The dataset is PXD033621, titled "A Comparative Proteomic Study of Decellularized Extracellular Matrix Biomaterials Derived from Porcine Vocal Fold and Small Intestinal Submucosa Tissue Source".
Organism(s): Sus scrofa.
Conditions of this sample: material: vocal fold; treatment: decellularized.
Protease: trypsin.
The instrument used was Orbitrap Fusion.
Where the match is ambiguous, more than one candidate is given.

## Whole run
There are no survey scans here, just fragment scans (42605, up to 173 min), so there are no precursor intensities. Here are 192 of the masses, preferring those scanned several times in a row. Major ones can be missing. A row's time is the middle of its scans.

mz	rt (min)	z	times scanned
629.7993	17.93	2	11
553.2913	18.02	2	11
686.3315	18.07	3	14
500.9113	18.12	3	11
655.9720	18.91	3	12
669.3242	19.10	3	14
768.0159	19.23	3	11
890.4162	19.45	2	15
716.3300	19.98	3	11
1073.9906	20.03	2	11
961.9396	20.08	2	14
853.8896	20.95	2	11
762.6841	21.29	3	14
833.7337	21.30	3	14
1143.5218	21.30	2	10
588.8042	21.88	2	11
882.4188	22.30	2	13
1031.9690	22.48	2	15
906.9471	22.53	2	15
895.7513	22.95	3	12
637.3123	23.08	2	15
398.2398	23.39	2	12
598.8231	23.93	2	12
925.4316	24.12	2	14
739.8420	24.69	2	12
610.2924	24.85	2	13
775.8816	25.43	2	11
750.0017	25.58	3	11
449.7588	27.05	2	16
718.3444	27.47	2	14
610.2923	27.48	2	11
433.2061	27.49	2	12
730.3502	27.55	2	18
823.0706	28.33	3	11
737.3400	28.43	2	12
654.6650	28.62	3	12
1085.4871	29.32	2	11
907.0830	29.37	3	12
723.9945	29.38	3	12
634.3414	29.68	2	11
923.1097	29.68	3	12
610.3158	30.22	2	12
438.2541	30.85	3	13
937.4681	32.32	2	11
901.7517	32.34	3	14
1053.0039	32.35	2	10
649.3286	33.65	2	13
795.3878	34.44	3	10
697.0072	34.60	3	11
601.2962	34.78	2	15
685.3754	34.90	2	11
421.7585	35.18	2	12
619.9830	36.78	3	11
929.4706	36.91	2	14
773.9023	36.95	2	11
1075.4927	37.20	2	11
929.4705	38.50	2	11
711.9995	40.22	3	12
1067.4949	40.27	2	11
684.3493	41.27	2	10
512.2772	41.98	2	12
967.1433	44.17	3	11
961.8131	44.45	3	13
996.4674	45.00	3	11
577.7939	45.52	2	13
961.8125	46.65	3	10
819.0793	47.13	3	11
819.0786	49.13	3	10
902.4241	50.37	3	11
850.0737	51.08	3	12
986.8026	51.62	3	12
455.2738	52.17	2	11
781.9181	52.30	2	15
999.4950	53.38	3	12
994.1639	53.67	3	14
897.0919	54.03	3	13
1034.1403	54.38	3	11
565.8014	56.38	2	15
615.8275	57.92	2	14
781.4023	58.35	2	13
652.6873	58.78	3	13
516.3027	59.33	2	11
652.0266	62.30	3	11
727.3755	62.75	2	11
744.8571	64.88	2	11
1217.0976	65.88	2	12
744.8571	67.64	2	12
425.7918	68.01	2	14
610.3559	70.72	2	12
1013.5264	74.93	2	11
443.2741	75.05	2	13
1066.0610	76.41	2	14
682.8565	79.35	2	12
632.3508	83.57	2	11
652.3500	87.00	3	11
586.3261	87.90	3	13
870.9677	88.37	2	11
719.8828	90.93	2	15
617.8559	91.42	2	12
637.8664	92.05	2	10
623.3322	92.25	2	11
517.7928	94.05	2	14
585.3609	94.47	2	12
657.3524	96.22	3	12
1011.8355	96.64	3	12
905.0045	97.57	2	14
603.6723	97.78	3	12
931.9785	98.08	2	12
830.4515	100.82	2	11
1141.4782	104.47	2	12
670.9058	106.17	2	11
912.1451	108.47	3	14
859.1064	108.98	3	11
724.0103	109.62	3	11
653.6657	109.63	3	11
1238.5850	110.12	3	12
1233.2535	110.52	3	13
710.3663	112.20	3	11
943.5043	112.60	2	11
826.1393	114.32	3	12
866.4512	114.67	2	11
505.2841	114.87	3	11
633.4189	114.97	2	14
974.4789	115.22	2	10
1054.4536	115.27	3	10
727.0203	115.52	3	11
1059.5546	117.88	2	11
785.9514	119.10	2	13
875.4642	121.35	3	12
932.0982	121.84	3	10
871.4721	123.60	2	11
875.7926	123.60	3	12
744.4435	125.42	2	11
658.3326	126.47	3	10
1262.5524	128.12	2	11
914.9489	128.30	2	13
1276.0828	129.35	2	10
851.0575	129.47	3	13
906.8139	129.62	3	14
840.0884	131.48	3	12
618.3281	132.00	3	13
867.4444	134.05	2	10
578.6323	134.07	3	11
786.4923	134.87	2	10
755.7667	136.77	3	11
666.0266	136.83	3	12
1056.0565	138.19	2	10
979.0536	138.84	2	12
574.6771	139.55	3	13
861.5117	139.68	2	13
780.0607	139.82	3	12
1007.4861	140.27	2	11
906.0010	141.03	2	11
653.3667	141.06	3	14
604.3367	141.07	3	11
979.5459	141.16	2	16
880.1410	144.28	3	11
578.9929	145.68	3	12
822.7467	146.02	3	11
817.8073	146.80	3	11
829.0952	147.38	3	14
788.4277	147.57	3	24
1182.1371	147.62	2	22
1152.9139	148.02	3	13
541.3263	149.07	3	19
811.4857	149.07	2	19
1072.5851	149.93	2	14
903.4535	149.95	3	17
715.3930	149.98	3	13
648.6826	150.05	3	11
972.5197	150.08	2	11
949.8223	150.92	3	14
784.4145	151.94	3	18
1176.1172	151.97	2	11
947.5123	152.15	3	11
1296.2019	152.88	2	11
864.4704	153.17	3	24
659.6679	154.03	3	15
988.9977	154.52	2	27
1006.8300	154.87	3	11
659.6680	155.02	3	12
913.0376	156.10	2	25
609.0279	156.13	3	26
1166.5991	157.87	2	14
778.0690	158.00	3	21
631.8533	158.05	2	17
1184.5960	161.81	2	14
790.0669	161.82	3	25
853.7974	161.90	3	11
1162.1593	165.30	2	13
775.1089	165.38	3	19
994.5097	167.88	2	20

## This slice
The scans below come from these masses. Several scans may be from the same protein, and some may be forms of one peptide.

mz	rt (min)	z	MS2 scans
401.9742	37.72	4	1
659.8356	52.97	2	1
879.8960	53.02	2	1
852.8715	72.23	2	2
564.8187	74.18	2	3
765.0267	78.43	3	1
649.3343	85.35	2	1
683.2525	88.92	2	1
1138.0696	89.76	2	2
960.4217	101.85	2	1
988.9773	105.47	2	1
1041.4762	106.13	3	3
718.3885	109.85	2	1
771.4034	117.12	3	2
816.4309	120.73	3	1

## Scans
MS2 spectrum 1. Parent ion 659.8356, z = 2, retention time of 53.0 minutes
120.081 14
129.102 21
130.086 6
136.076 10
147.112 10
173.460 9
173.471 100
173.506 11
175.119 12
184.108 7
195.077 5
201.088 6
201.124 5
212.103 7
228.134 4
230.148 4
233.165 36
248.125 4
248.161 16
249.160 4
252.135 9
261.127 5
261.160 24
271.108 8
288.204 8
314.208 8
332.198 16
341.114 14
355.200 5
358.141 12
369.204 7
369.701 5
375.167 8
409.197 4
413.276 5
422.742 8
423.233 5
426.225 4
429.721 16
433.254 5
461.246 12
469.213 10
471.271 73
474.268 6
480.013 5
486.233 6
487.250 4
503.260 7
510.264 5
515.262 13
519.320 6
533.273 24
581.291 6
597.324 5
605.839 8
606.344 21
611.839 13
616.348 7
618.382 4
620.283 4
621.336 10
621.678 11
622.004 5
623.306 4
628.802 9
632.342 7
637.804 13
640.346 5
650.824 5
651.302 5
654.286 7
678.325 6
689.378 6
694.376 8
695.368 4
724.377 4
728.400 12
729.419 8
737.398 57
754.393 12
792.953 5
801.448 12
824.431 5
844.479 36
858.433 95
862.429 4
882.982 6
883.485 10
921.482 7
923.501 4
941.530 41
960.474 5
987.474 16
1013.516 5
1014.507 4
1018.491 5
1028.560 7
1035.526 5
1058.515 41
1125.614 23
Interpreted peaks:
y1 +R 175.12
y2 +L 288.20
y4 +GE 474.27
y6 +SA 632.34
y8 +PE 858.43
y8 2+ 429.72
y9 +E 987.47
y10 +A 1058.52
b2 +FL 261.16
b3 +A 332.20
b4 +E 461.25
a2 233.17
imm. F 120.08
Best candidate: FLAEPESAGELR, 0.99
From: BTB domain-containing protein (A0A8D1K378)

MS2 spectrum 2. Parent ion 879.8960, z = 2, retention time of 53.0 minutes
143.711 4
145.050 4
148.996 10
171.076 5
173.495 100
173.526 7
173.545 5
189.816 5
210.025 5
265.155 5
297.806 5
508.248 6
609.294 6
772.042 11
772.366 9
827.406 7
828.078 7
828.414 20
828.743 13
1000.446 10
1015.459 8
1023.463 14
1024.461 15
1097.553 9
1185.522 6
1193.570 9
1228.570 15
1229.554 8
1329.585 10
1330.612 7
Interpreted peaks:
y4 508.25
y5 +T 609.29
y10 1228.57
y11 +T 1329.59
Best candidate: VGSDATSQQEFTSC(+58.01)LK, 0.90
From: Peroxisomal biogenesis factor 19 (A0A8D0LHG3)

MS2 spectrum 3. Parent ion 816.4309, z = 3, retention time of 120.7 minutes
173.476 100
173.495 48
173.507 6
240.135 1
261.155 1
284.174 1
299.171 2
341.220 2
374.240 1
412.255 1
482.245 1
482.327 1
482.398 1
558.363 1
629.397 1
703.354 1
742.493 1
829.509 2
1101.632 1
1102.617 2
Interpreted peaks:
y2 +NK 261.16
y3 +L 374.24
y5 +AL 558.36
y6 +A 629.40
y7 +L 742.49
y8 +S 829.51
y11 +GSQ 1101.63
b3 +ALN 299.17
b4 +L 412.26
Best candidate: ALNLFQGSVEDTAGSQSLAALLNK, 0.90
From: DNA mismatch repair protein (A0A480QJ35)

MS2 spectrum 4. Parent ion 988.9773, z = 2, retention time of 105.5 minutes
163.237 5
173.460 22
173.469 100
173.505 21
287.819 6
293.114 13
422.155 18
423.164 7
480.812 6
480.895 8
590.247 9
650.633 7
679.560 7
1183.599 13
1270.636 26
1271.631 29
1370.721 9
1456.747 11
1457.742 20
Interpreted peaks:
y10 1183.60
y11 +S 1270.64
y13 +SV 1456.75
b2 +YE 293.11
b3 +E 422.16
b5-H2O 590.25
y11 isotope 1271.63
Best candidate: YEEVSVSGYEEFIQAVK, 0.90
From: Thioredoxin domain-containing protein 17 (A0A8D1ET61)

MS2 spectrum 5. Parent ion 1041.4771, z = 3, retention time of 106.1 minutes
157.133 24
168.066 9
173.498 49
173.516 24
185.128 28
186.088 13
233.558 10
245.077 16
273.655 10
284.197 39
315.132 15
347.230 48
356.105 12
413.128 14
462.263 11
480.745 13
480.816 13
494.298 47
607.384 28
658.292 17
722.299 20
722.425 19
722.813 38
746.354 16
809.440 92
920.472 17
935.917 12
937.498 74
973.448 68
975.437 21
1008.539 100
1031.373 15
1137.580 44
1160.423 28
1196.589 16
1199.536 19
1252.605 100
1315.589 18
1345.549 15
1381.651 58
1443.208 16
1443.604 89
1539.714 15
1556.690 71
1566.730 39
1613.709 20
Interpreted peaks:
y3 +SIK 347.23
y4 +F 494.30
y5 +I 607.38
y7 +SD 809.44
y8 +Q 937.50
y9 +A 1008.54
y10 +E 1137.58
y11 +D 1252.61
y12 +E 1381.65
y14 +GQ 1566.73
b2 +AL 185.13
b3 +V 284.20
b8 973.45
b10 +PE 1199.54
b12 +DE 1443.60
b12 2+ 722.30
b13 +I 1556.69
b14 +G 1613.71
b16 2+ +QE 935.92
y8-NH3 920.47
y13-H2O 2+ 746.35
a2 157.13
internal-GQ 186.09
internal-ED 245.08
internal-GQE 315.13
Best candidate: ALVLDC(+58.01)HYPEDEIGQEDEAQSDIFSIK, 0.99
From: Complement component 1 Q subcomponent-binding protein, mitochondrial (C1QBP, A0A0D5BWD2)

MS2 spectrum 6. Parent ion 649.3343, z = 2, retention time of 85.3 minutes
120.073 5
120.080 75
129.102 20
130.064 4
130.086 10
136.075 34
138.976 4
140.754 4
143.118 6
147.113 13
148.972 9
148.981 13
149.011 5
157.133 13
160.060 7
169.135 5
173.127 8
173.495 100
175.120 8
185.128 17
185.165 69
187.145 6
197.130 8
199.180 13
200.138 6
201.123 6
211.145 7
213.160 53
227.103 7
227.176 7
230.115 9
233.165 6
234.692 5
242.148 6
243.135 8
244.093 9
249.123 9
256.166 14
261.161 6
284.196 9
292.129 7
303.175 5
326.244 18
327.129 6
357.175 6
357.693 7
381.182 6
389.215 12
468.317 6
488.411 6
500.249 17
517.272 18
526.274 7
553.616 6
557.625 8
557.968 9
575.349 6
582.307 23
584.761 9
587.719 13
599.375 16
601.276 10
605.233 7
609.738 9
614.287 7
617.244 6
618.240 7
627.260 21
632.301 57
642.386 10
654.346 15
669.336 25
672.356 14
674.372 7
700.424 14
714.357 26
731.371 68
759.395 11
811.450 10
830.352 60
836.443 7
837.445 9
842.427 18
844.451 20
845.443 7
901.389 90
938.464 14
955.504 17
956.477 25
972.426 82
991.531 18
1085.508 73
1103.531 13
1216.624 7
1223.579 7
Interpreted peaks:
y1 +R 175.12
y4 +PYF 582.31
y5 +S 669.34
y6 +C(+58.01) 830.35
y7 +A 901.39
y8 +A 972.43
y9 +L 1085.51
b2 +LV 213.16
b3 +L 326.24
b5 +AA 468.32
a2 185.17
internal-LAA 256.17
internal-VLA 284.20
imm. F 120.08
imm. Y 136.08
Best candidate: LVLAAC(+58.01)SPYFR, 0.99
From: BTB domain-containing protein (A0A8D1K378)

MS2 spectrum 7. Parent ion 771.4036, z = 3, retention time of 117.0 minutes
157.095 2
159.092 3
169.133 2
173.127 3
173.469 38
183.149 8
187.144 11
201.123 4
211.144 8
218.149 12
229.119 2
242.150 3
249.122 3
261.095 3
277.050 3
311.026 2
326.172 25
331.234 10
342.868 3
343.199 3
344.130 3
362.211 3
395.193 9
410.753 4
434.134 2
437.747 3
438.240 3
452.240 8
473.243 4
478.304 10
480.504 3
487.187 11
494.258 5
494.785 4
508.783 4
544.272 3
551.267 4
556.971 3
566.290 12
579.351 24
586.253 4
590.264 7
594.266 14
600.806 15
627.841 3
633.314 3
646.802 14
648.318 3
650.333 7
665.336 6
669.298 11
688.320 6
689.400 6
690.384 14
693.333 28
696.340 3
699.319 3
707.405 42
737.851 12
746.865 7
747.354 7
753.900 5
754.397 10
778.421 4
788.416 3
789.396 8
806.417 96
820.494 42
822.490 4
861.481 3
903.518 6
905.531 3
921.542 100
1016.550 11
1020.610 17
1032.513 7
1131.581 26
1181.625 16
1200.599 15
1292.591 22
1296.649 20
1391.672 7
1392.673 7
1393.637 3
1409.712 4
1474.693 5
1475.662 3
Interpreted peaks:
y2 +AK 218.15
y3 +L 331.23
y4 +F 478.30
y5 +T 579.35
y6 +Q 707.41
y7 +L 820.49
y7 2+ 410.75
y8 +T 921.54
y9 +V 1020.61
y10 +C(+58.01) 1181.63
y11 +D 1296.65
y12 +L 1409.71
y13 2+ +P 753.90
b2 +VG 157.10
b6 594.27
b7 +V 693.33
b8 +L 806.42
b9 2+ +P 452.24
b10 +L 1016.55
b10 2+ 508.78
b11 +D 1131.58
b11 2+ 566.29
b12 +C(+58.01) 1292.59
b12 2+ 646.80
b13 +V 1391.67
b13 2+ 696.34
b14 2+ +T 746.87
y2-NH3 201.12
y6-H2O 689.40
y6-NH3 690.38
y8-H2O 903.52
b8-H2O 788.42
b8-NH3 789.40
b8-NH3 2+ 395.19
b14-H2O 1474.69
b14-NH3 1475.66
b14-H2O 2+ 737.85
a7 665.34
a8 778.42
internal-LP-CO 183.15
internal-LP 211.14
internal-LD 229.12
internal-LQ 242.15
internal-TF 249.12
internal-DC(+58.01) 277.05
internal-PLD 326.17
internal-TLQ 343.20
internal-TFL 362.21
internal-PLDC(+58.01) 487.19
internal-PLDC(+58.01)V 586.25
b13 isotope 1392.67
Best candidate: VGADNHVLPLDC(+58.01)VTLQTFLAK, 0.99
From: Glycogen debranching enzyme (A0A8D0I734)

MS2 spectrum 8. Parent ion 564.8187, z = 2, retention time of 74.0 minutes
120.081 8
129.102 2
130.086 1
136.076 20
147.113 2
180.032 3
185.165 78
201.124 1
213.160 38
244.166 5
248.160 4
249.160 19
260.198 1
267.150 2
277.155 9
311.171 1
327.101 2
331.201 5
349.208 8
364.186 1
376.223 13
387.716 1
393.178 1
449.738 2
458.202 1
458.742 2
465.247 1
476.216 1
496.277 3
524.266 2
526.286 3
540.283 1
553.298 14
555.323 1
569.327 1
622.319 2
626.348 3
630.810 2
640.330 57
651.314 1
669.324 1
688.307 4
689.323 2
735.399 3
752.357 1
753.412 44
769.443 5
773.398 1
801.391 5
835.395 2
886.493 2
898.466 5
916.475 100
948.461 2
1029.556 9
Interpreted peaks:
y1 +K 147.11
y2 +T 248.16
y3 +T 349.21
y4 +F 496.28
y5 +G 553.30
y5 2+ 277.16
y6 +S 640.33
y7 +L 753.41
y8 +Y 916.48
y8 2+ 458.74
y9 +L 1029.56
b2 +VL 213.16
b3 +Y 376.22
y1-H2O 129.10
y1-NH3 130.09
y3-H2O 331.20
y6-H2O 622.32
y7-H2O 735.40
y8-H2O 898.47
y8-H2O 2+ 449.74
a2 185.17
internal-LS 201.12
internal-YLS 364.19
internal-SGFT 393.18
imm. F 120.08
imm. Y 136.08
Best candidate: VLYLSGFTTK, 0.99
From: Thy-1 membrane glycoprotein (THY1, A0A287B2P9)

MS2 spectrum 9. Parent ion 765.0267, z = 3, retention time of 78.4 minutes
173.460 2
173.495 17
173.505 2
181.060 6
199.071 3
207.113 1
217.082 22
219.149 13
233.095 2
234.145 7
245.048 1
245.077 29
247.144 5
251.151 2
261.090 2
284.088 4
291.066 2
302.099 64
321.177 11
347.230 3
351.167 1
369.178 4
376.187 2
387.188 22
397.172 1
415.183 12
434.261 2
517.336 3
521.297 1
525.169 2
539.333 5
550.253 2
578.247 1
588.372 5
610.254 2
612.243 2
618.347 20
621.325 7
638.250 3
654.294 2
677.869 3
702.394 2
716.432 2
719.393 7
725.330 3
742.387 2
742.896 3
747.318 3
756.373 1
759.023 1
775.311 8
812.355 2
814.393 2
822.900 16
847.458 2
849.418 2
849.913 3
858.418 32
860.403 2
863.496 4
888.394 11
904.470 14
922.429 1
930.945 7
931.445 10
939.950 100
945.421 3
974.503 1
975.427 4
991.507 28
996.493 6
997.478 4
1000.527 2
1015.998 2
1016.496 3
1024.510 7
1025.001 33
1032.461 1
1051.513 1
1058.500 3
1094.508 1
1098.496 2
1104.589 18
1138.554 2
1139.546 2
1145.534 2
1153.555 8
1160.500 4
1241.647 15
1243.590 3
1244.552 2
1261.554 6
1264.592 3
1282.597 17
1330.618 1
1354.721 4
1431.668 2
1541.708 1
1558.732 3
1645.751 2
Interpreted peaks:
y2 +SK 234.15
y3 +S 321.18
y4 +I 434.26
y5 +S 521.30
y6 +P 618.35
y7 +T 719.39
y8 +Q 847.46
y9 +G 904.47
y10 +S 991.51
y11 +L 1104.59
y12 +H 1241.65
y12 2+ 621.33
y13 2+ +L 677.87
y14 2+ +E 742.39
y15 2+ +C(+58.01) 822.90
y16 2+ +A 858.42
y17 2+ +Y 939.95
y18 2+ +I 996.49
y19 2+ +G 1025.00
b2 +DE 245.08
b3 +G 302.10
b4 +I 415.18
b5 +Y 578.25
y15-NH3 2+ 814.39
y16-H2O 2+ 849.42
y16-NH3 2+ 849.91
y17-H2O 2+ 930.95
y19-H2O 2+ 1016.00
y19-NH3 2+ 1016.50
b3-H2O 284.09
b4-H2O 397.17
a2 217.08
a4 387.19
a5 550.25
precursor-H2O 3+ 759.02
internal-LH 251.15
internal-C(+58.01)E 291.07
internal-YAC(+58.01)E 525.17
y17-H2O 2+ isotope 931.45
Best candidate: DEGIYAC(+58.01)ELHLSGQTPSISSK, 0.99
From: Thy-1 membrane glycoprotein (THY1, A0A287B2P9)

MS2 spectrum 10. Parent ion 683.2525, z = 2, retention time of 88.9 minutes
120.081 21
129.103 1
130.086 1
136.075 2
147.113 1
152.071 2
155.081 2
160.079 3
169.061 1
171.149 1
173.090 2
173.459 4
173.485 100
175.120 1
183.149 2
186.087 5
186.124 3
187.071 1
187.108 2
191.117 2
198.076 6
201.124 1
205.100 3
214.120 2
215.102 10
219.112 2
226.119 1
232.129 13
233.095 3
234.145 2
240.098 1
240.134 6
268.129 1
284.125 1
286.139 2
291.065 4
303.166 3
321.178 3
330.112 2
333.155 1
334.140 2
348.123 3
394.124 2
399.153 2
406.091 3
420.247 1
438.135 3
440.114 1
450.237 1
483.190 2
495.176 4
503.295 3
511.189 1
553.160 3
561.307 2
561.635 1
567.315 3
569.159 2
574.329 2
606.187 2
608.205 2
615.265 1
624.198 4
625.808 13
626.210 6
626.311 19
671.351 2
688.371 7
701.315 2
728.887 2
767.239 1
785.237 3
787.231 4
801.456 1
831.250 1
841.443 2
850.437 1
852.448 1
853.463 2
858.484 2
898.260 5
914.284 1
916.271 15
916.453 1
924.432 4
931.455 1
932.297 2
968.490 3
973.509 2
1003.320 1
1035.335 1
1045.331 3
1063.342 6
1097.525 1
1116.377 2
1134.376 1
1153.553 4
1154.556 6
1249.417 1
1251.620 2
Interpreted peaks:
y2 +NV 232.13
y3 +A 303.17
y4 +F 450.24
b2 +MT 233.10
b3 +D 348.12
b4 +Y 511.19
b5 +D 626.21
b6 +C(+58.01) 787.23
b7 +E 916.27
b8 +F 1063.34
b9 +A 1134.38
y2-H2O 214.12
y2-NH3 215.10
y3-NH3 286.14
b3-H2O 330.11
b5-H2O 608.21
b7-H2O 898.26
b8-H2O 1045.33
b9-H2O 1116.38
a2 205.10
a4 483.19
internal-FAN 333.16
internal-DYD 394.12
internal-DC(+58.01)E 406.09
internal-C(+58.01)EF 438.14
internal-YDC(+58.01) 440.11
internal-TDYD 495.18
internal-DC(+58.01)EF 553.16
internal-YDC(+58.01)E 569.16
imm. F 120.08
imm. Y 136.08
Best candidate: MTDYDC(+58.01)EFANV, 0.99
From: Dermatopontin (DPT, P45846)
Another precursor seems to contribute: LPGEDWVFVSSK (2+, m/z 682.35): y1 147.11, y2 234.15, y3 321.18, y4 420.25, y5 567.32, y10 1153.55

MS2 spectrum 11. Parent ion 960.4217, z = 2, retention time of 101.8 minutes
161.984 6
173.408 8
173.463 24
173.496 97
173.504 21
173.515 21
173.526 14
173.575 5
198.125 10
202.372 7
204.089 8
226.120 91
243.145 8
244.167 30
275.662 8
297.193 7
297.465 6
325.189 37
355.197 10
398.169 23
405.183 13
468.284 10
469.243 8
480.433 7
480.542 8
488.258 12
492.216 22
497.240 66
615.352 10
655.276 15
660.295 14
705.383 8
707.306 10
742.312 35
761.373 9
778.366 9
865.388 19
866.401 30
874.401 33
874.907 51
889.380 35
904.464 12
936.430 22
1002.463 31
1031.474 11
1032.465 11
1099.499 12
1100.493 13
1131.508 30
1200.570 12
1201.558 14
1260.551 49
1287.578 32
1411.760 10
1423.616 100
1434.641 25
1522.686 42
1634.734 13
Interpreted peaks:
y2 +PK 244.17
y3 +C(+58.01) 405.18
y4 +S 492.22
y5 +Y 655.28
y6 +S 742.31
y7 +F 889.38
y8 +L 1002.46
y9 +E 1131.51
y10 +E 1260.55
y11 +Y 1423.62
y12 +V 1522.69
y14 2+ +PQ 874.40
b4 398.17
b5 +V 497.24
b9 1031.47
a5 469.24
internal-PQ-CO 198.13
internal-PQ 226.12
internal-PQV 325.19
y14 2+ isotope 874.91
Best candidate: GDPQVYEELFSYSC(+58.01)PK, 0.99
From: Eukaryotic translation initiation factor 3 subunit L (EIF3L, A0A287BK74)
Another precursor seems to contribute: TLASLFSTYASAEADSGTK (2+, m/z 960.47): y8 778.37, y10 936.43, y11 1099.50, y13 1287.58, y14 1434.64

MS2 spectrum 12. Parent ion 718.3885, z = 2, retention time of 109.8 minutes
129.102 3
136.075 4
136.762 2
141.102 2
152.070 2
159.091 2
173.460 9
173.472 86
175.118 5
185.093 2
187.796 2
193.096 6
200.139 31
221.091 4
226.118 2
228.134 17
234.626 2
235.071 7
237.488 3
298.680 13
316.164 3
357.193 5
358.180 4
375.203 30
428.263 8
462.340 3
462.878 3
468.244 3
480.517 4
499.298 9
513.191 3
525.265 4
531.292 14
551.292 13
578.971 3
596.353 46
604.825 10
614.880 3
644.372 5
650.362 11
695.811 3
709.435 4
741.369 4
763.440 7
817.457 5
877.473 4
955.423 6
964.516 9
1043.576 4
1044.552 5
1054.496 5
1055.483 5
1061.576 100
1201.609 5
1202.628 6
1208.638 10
Interpreted peaks:
y1 +R 175.12
y5 551.29
y6 +V 650.36
y7 +L 763.44
y8 +N 877.47
y9 +S 964.52
y10 +P 1061.58
y10 2+ 531.29
y11 +F 1208.64
y11 2+ 604.83
b2 +NL 228.13
b3 +F 375.20
y10-H2O 1043.58
y10-NH3 1044.55
b3-H2O 357.19
b3-NH3 358.18
a2 200.14
internal-PS 185.09
Best candidate: NLFPSNLVSAAFR, 0.99
From: Amino acid transporter (SLC1A5, F1RM08)

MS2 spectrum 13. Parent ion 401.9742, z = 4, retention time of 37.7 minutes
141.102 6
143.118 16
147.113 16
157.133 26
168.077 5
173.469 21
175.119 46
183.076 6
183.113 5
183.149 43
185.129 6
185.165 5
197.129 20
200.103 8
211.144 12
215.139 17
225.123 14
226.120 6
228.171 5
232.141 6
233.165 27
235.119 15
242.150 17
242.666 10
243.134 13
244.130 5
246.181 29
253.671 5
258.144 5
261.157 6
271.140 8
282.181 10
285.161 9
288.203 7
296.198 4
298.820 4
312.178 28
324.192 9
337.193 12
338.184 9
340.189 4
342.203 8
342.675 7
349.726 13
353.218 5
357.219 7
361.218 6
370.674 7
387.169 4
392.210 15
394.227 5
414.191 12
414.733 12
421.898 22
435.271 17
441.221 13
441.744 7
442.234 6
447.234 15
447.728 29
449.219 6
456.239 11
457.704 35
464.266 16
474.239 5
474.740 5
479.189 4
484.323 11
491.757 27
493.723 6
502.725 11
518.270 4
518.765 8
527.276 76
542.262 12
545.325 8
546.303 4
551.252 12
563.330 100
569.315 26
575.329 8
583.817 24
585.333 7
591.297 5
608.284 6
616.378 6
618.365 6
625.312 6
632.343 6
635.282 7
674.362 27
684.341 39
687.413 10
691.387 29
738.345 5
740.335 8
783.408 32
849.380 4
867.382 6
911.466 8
Interpreted peaks:
y1 +R 175.12
y2 +H 312.18
y3 +E 441.22
y4 +K 569.32
y4 2+ 285.16
y5 +D 684.34
y5 2+ 342.68
y6 +V 783.41
y6 2+ 392.21
y7 +Q 911.47
y7 2+ 456.24
y8 2+ +A 491.76
y9 2+ +A 527.28
y10 2+ +I 583.82
y11 2+ +P 632.34
y11 3+ 421.90
b2 +EL 243.13
b3 +V 342.20
y7-H2O 2+ 447.23
y7-NH3 2+ 447.73
y9-H2O 2+ 518.27
y9-NH3 2+ 518.77
b2-H2O 225.12
b3-H2O 324.19
a2 215.14
internal-AAQ 271.14
internal-PIA 282.18
internal-PIAA 353.22
Best candidate: ELVPIAAQVDKEHR, 0.99
From: Short-chain specific acyl-CoA dehydrogenase, mitochondrial (ACADS, P79273)

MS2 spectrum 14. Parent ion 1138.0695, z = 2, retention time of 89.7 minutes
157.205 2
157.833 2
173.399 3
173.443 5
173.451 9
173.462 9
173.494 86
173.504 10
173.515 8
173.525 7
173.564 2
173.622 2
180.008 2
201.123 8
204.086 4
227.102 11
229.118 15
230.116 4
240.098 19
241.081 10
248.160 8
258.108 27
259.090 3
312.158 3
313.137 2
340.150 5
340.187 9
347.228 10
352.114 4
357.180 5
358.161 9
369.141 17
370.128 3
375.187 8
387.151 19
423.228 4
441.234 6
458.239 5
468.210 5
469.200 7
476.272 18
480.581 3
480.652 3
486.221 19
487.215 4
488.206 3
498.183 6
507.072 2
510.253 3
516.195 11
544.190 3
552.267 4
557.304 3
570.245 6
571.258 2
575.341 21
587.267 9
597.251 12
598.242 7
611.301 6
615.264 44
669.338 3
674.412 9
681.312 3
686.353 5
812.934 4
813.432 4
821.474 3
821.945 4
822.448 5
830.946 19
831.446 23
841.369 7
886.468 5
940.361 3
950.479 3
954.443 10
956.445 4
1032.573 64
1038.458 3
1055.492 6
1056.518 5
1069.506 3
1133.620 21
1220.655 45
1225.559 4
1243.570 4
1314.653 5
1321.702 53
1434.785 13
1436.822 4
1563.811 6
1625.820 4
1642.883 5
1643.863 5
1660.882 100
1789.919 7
Interpreted peaks:
y2 +TK 248.16
y3 +V 347.23
y4 +E 476.27
y5 +V 575.34
y6 +V 674.41
y7 +F 821.47
y9 +PN 1032.57
y10 +T 1133.62
y11 +S 1220.66
y12 +T 1321.70
y13 +L 1434.79
y15 +PE 1660.88
y15 2+ 830.95
y16 +E 1789.92
b2 +VE 229.12
b3 +E 358.16
b4 +Q 486.22
b5 +E 615.26
b8 +PEL 954.44
b9 +T 1055.49
b11 +ST 1243.57
y15-H2O 1642.88
y15-NH3 1643.86
y15-H2O 2+ 821.95
y16-H2O 2+ 886.47
b3-H2O 340.15
b4-H2O 468.21
b5-H2O 597.25
b5-NH3 598.24
b9-NH3 1038.46
b11-H2O 1225.56
a2 201.12
a5 587.27
internal-EP 227.10
internal-EQ-CO 230.12
internal-EQ-H2O 240.10
internal-EQ 258.11
internal-PEL 340.19
internal-EEQ-H2O 369.14
internal-EEQ 387.15
internal-PELT 441.23
internal-PNFV 458.24
internal-EEQE 516.20
internal-PNFVVE 686.35
y15-H2O 2+ isotope 822.45
y15 2+ isotope 831.45
Best candidate: VEEQEPELTSTPNFVVEVTK, 0.99
From: Complement component 1 Q subcomponent-binding protein, mitochondrial (C1QBP, A0A0D5BWD2)

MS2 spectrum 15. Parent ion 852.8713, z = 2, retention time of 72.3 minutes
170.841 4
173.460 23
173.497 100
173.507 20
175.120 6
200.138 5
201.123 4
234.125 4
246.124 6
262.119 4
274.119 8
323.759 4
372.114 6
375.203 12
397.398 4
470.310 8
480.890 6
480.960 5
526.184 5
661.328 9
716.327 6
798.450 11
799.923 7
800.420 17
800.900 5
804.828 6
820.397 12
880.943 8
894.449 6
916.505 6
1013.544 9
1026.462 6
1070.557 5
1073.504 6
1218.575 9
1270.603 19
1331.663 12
Interpreted peaks:
y1 +R 175.12
y4 +PVV 470.31
y7 +QAE 798.45
y11 1270.60
b2 +SW 274.12
a2 246.12
Best candidate: SWC(+58.01)PDC(+58.01)VQAEPVVR, 0.90
From: Thioredoxin domain-containing protein 17 (A0A8D1ET61)

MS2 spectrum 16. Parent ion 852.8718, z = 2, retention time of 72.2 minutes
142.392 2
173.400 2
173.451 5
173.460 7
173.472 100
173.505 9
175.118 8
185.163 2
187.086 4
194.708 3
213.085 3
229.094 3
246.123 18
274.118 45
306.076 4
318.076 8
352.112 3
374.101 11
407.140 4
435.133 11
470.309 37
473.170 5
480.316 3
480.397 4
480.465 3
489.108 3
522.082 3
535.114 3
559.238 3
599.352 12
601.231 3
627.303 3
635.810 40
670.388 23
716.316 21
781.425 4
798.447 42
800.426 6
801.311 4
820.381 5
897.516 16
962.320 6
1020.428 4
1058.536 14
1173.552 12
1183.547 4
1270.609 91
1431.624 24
The same precursor as scan 15 and at about the same time. The peaks in common include scan 15's b2, y1, y4, y7 and y11.
Interpreted peaks:
y1 +R 175.12
y4 +PVV 470.31
y5 +E 599.35
y6 +A 670.39
y7 +Q 798.45
y8 +V 897.52
y9 +C(+58.01) 1058.54
y10 +D 1173.55
y11 +P 1270.61
y11 2+ 635.81
y12 +C(+58.01) 1431.62
y12 2+ 716.32
b2 +SW 274.12
b3 +C(+58.01) 435.13
y7-NH3 781.43
a2 246.12
a3 407.14
internal-PD 213.09
internal-C(+58.01)PD 374.10
internal-PDC(+58.01)V 473.17
internal-C(+58.01)PDC(+58.01) 535.11
internal-PDC(+58.01)VQ 601.23
Best candidate: SWC(+58.01)PDC(+58.01)VQAEPVVR, 0.99
From: Thioredoxin domain-containing protein 17 (A0A8D1ET61)

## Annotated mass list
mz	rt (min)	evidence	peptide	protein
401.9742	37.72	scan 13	ELVPIAAQVDKEHR	ACADS
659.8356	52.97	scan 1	FLAEPESAGELR	BTB domain-containing protein (A0A8D1K378)
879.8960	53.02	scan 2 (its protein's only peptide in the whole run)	VGSDATSQQEFTSC(+58.01)LK	Peroxisomal biogenesis factor 19 (A0A8D0LHG3) (rests on one peptide)
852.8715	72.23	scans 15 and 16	SWC(+58.01)PDC(+58.01)VQAEPVVR	Thioredoxin domain-containing protein 17 (A0A8D1ET61)
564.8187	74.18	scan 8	VLYLSGFTTK	THY1
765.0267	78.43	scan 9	DEGIYAC(+58.01)ELHLSGQTPSISSK	THY1
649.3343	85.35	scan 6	LVLAAC(+58.01)SPYFR	BTB domain-containing protein (A0A8D1K378)
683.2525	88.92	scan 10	MTDYDC(+58.01)EFANV	DPT
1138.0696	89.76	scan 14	VEEQEPELTSTPNFVVEVTK	C1QBP
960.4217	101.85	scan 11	GDPQVYEELFSYSC(+58.01)PK	EIF3L
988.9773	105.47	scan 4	YEEVSVSGYEEFIQAVK	Thioredoxin domain-containing protein 17 (A0A8D1ET61)
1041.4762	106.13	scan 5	ALVLDC(+58.01)HYPEDEIGQEDEAQSDIFSIK	C1QBP
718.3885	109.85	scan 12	NLFPSNLVSAAFR	SLC1A5
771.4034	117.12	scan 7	VGADNHVLPLDC(+58.01)VTLQTFLAK	Glycogen debranching enzyme (A0A8D0I734)
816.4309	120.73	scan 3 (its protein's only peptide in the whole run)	ALNLFQGSVEDTAGSQSLAALLNK	DNA mismatch repair protein (A0A480QJ35) (rests on one peptide)

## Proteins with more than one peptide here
- Scans 1 and 6: 2 peptides of BTB domain-containing protein (A0A8D1K378). These scans cover residues 49-59 and 62-73 of its 624 residues.
- Scans 4, 15 and 16: 2 peptides of Thioredoxin domain-containing protein 17 (A0A8D1ET61). These scans cover residues 157-173 and 194-207 of its 276 residues.
- Scans 5 and 14: 2 peptides of Complement component 1 Q subcomponent-binding protein, mitochondrial (C1QBP, A0A0D5BWD2). These scans cover residues 155-174 and 180-206 of its 281 residues.
- Scans 8 and 9: 2 peptides of Thy-1 membrane glycoprotein (THY1, A0A287B2P9). These scans cover residues 88-118 of its 280 residues.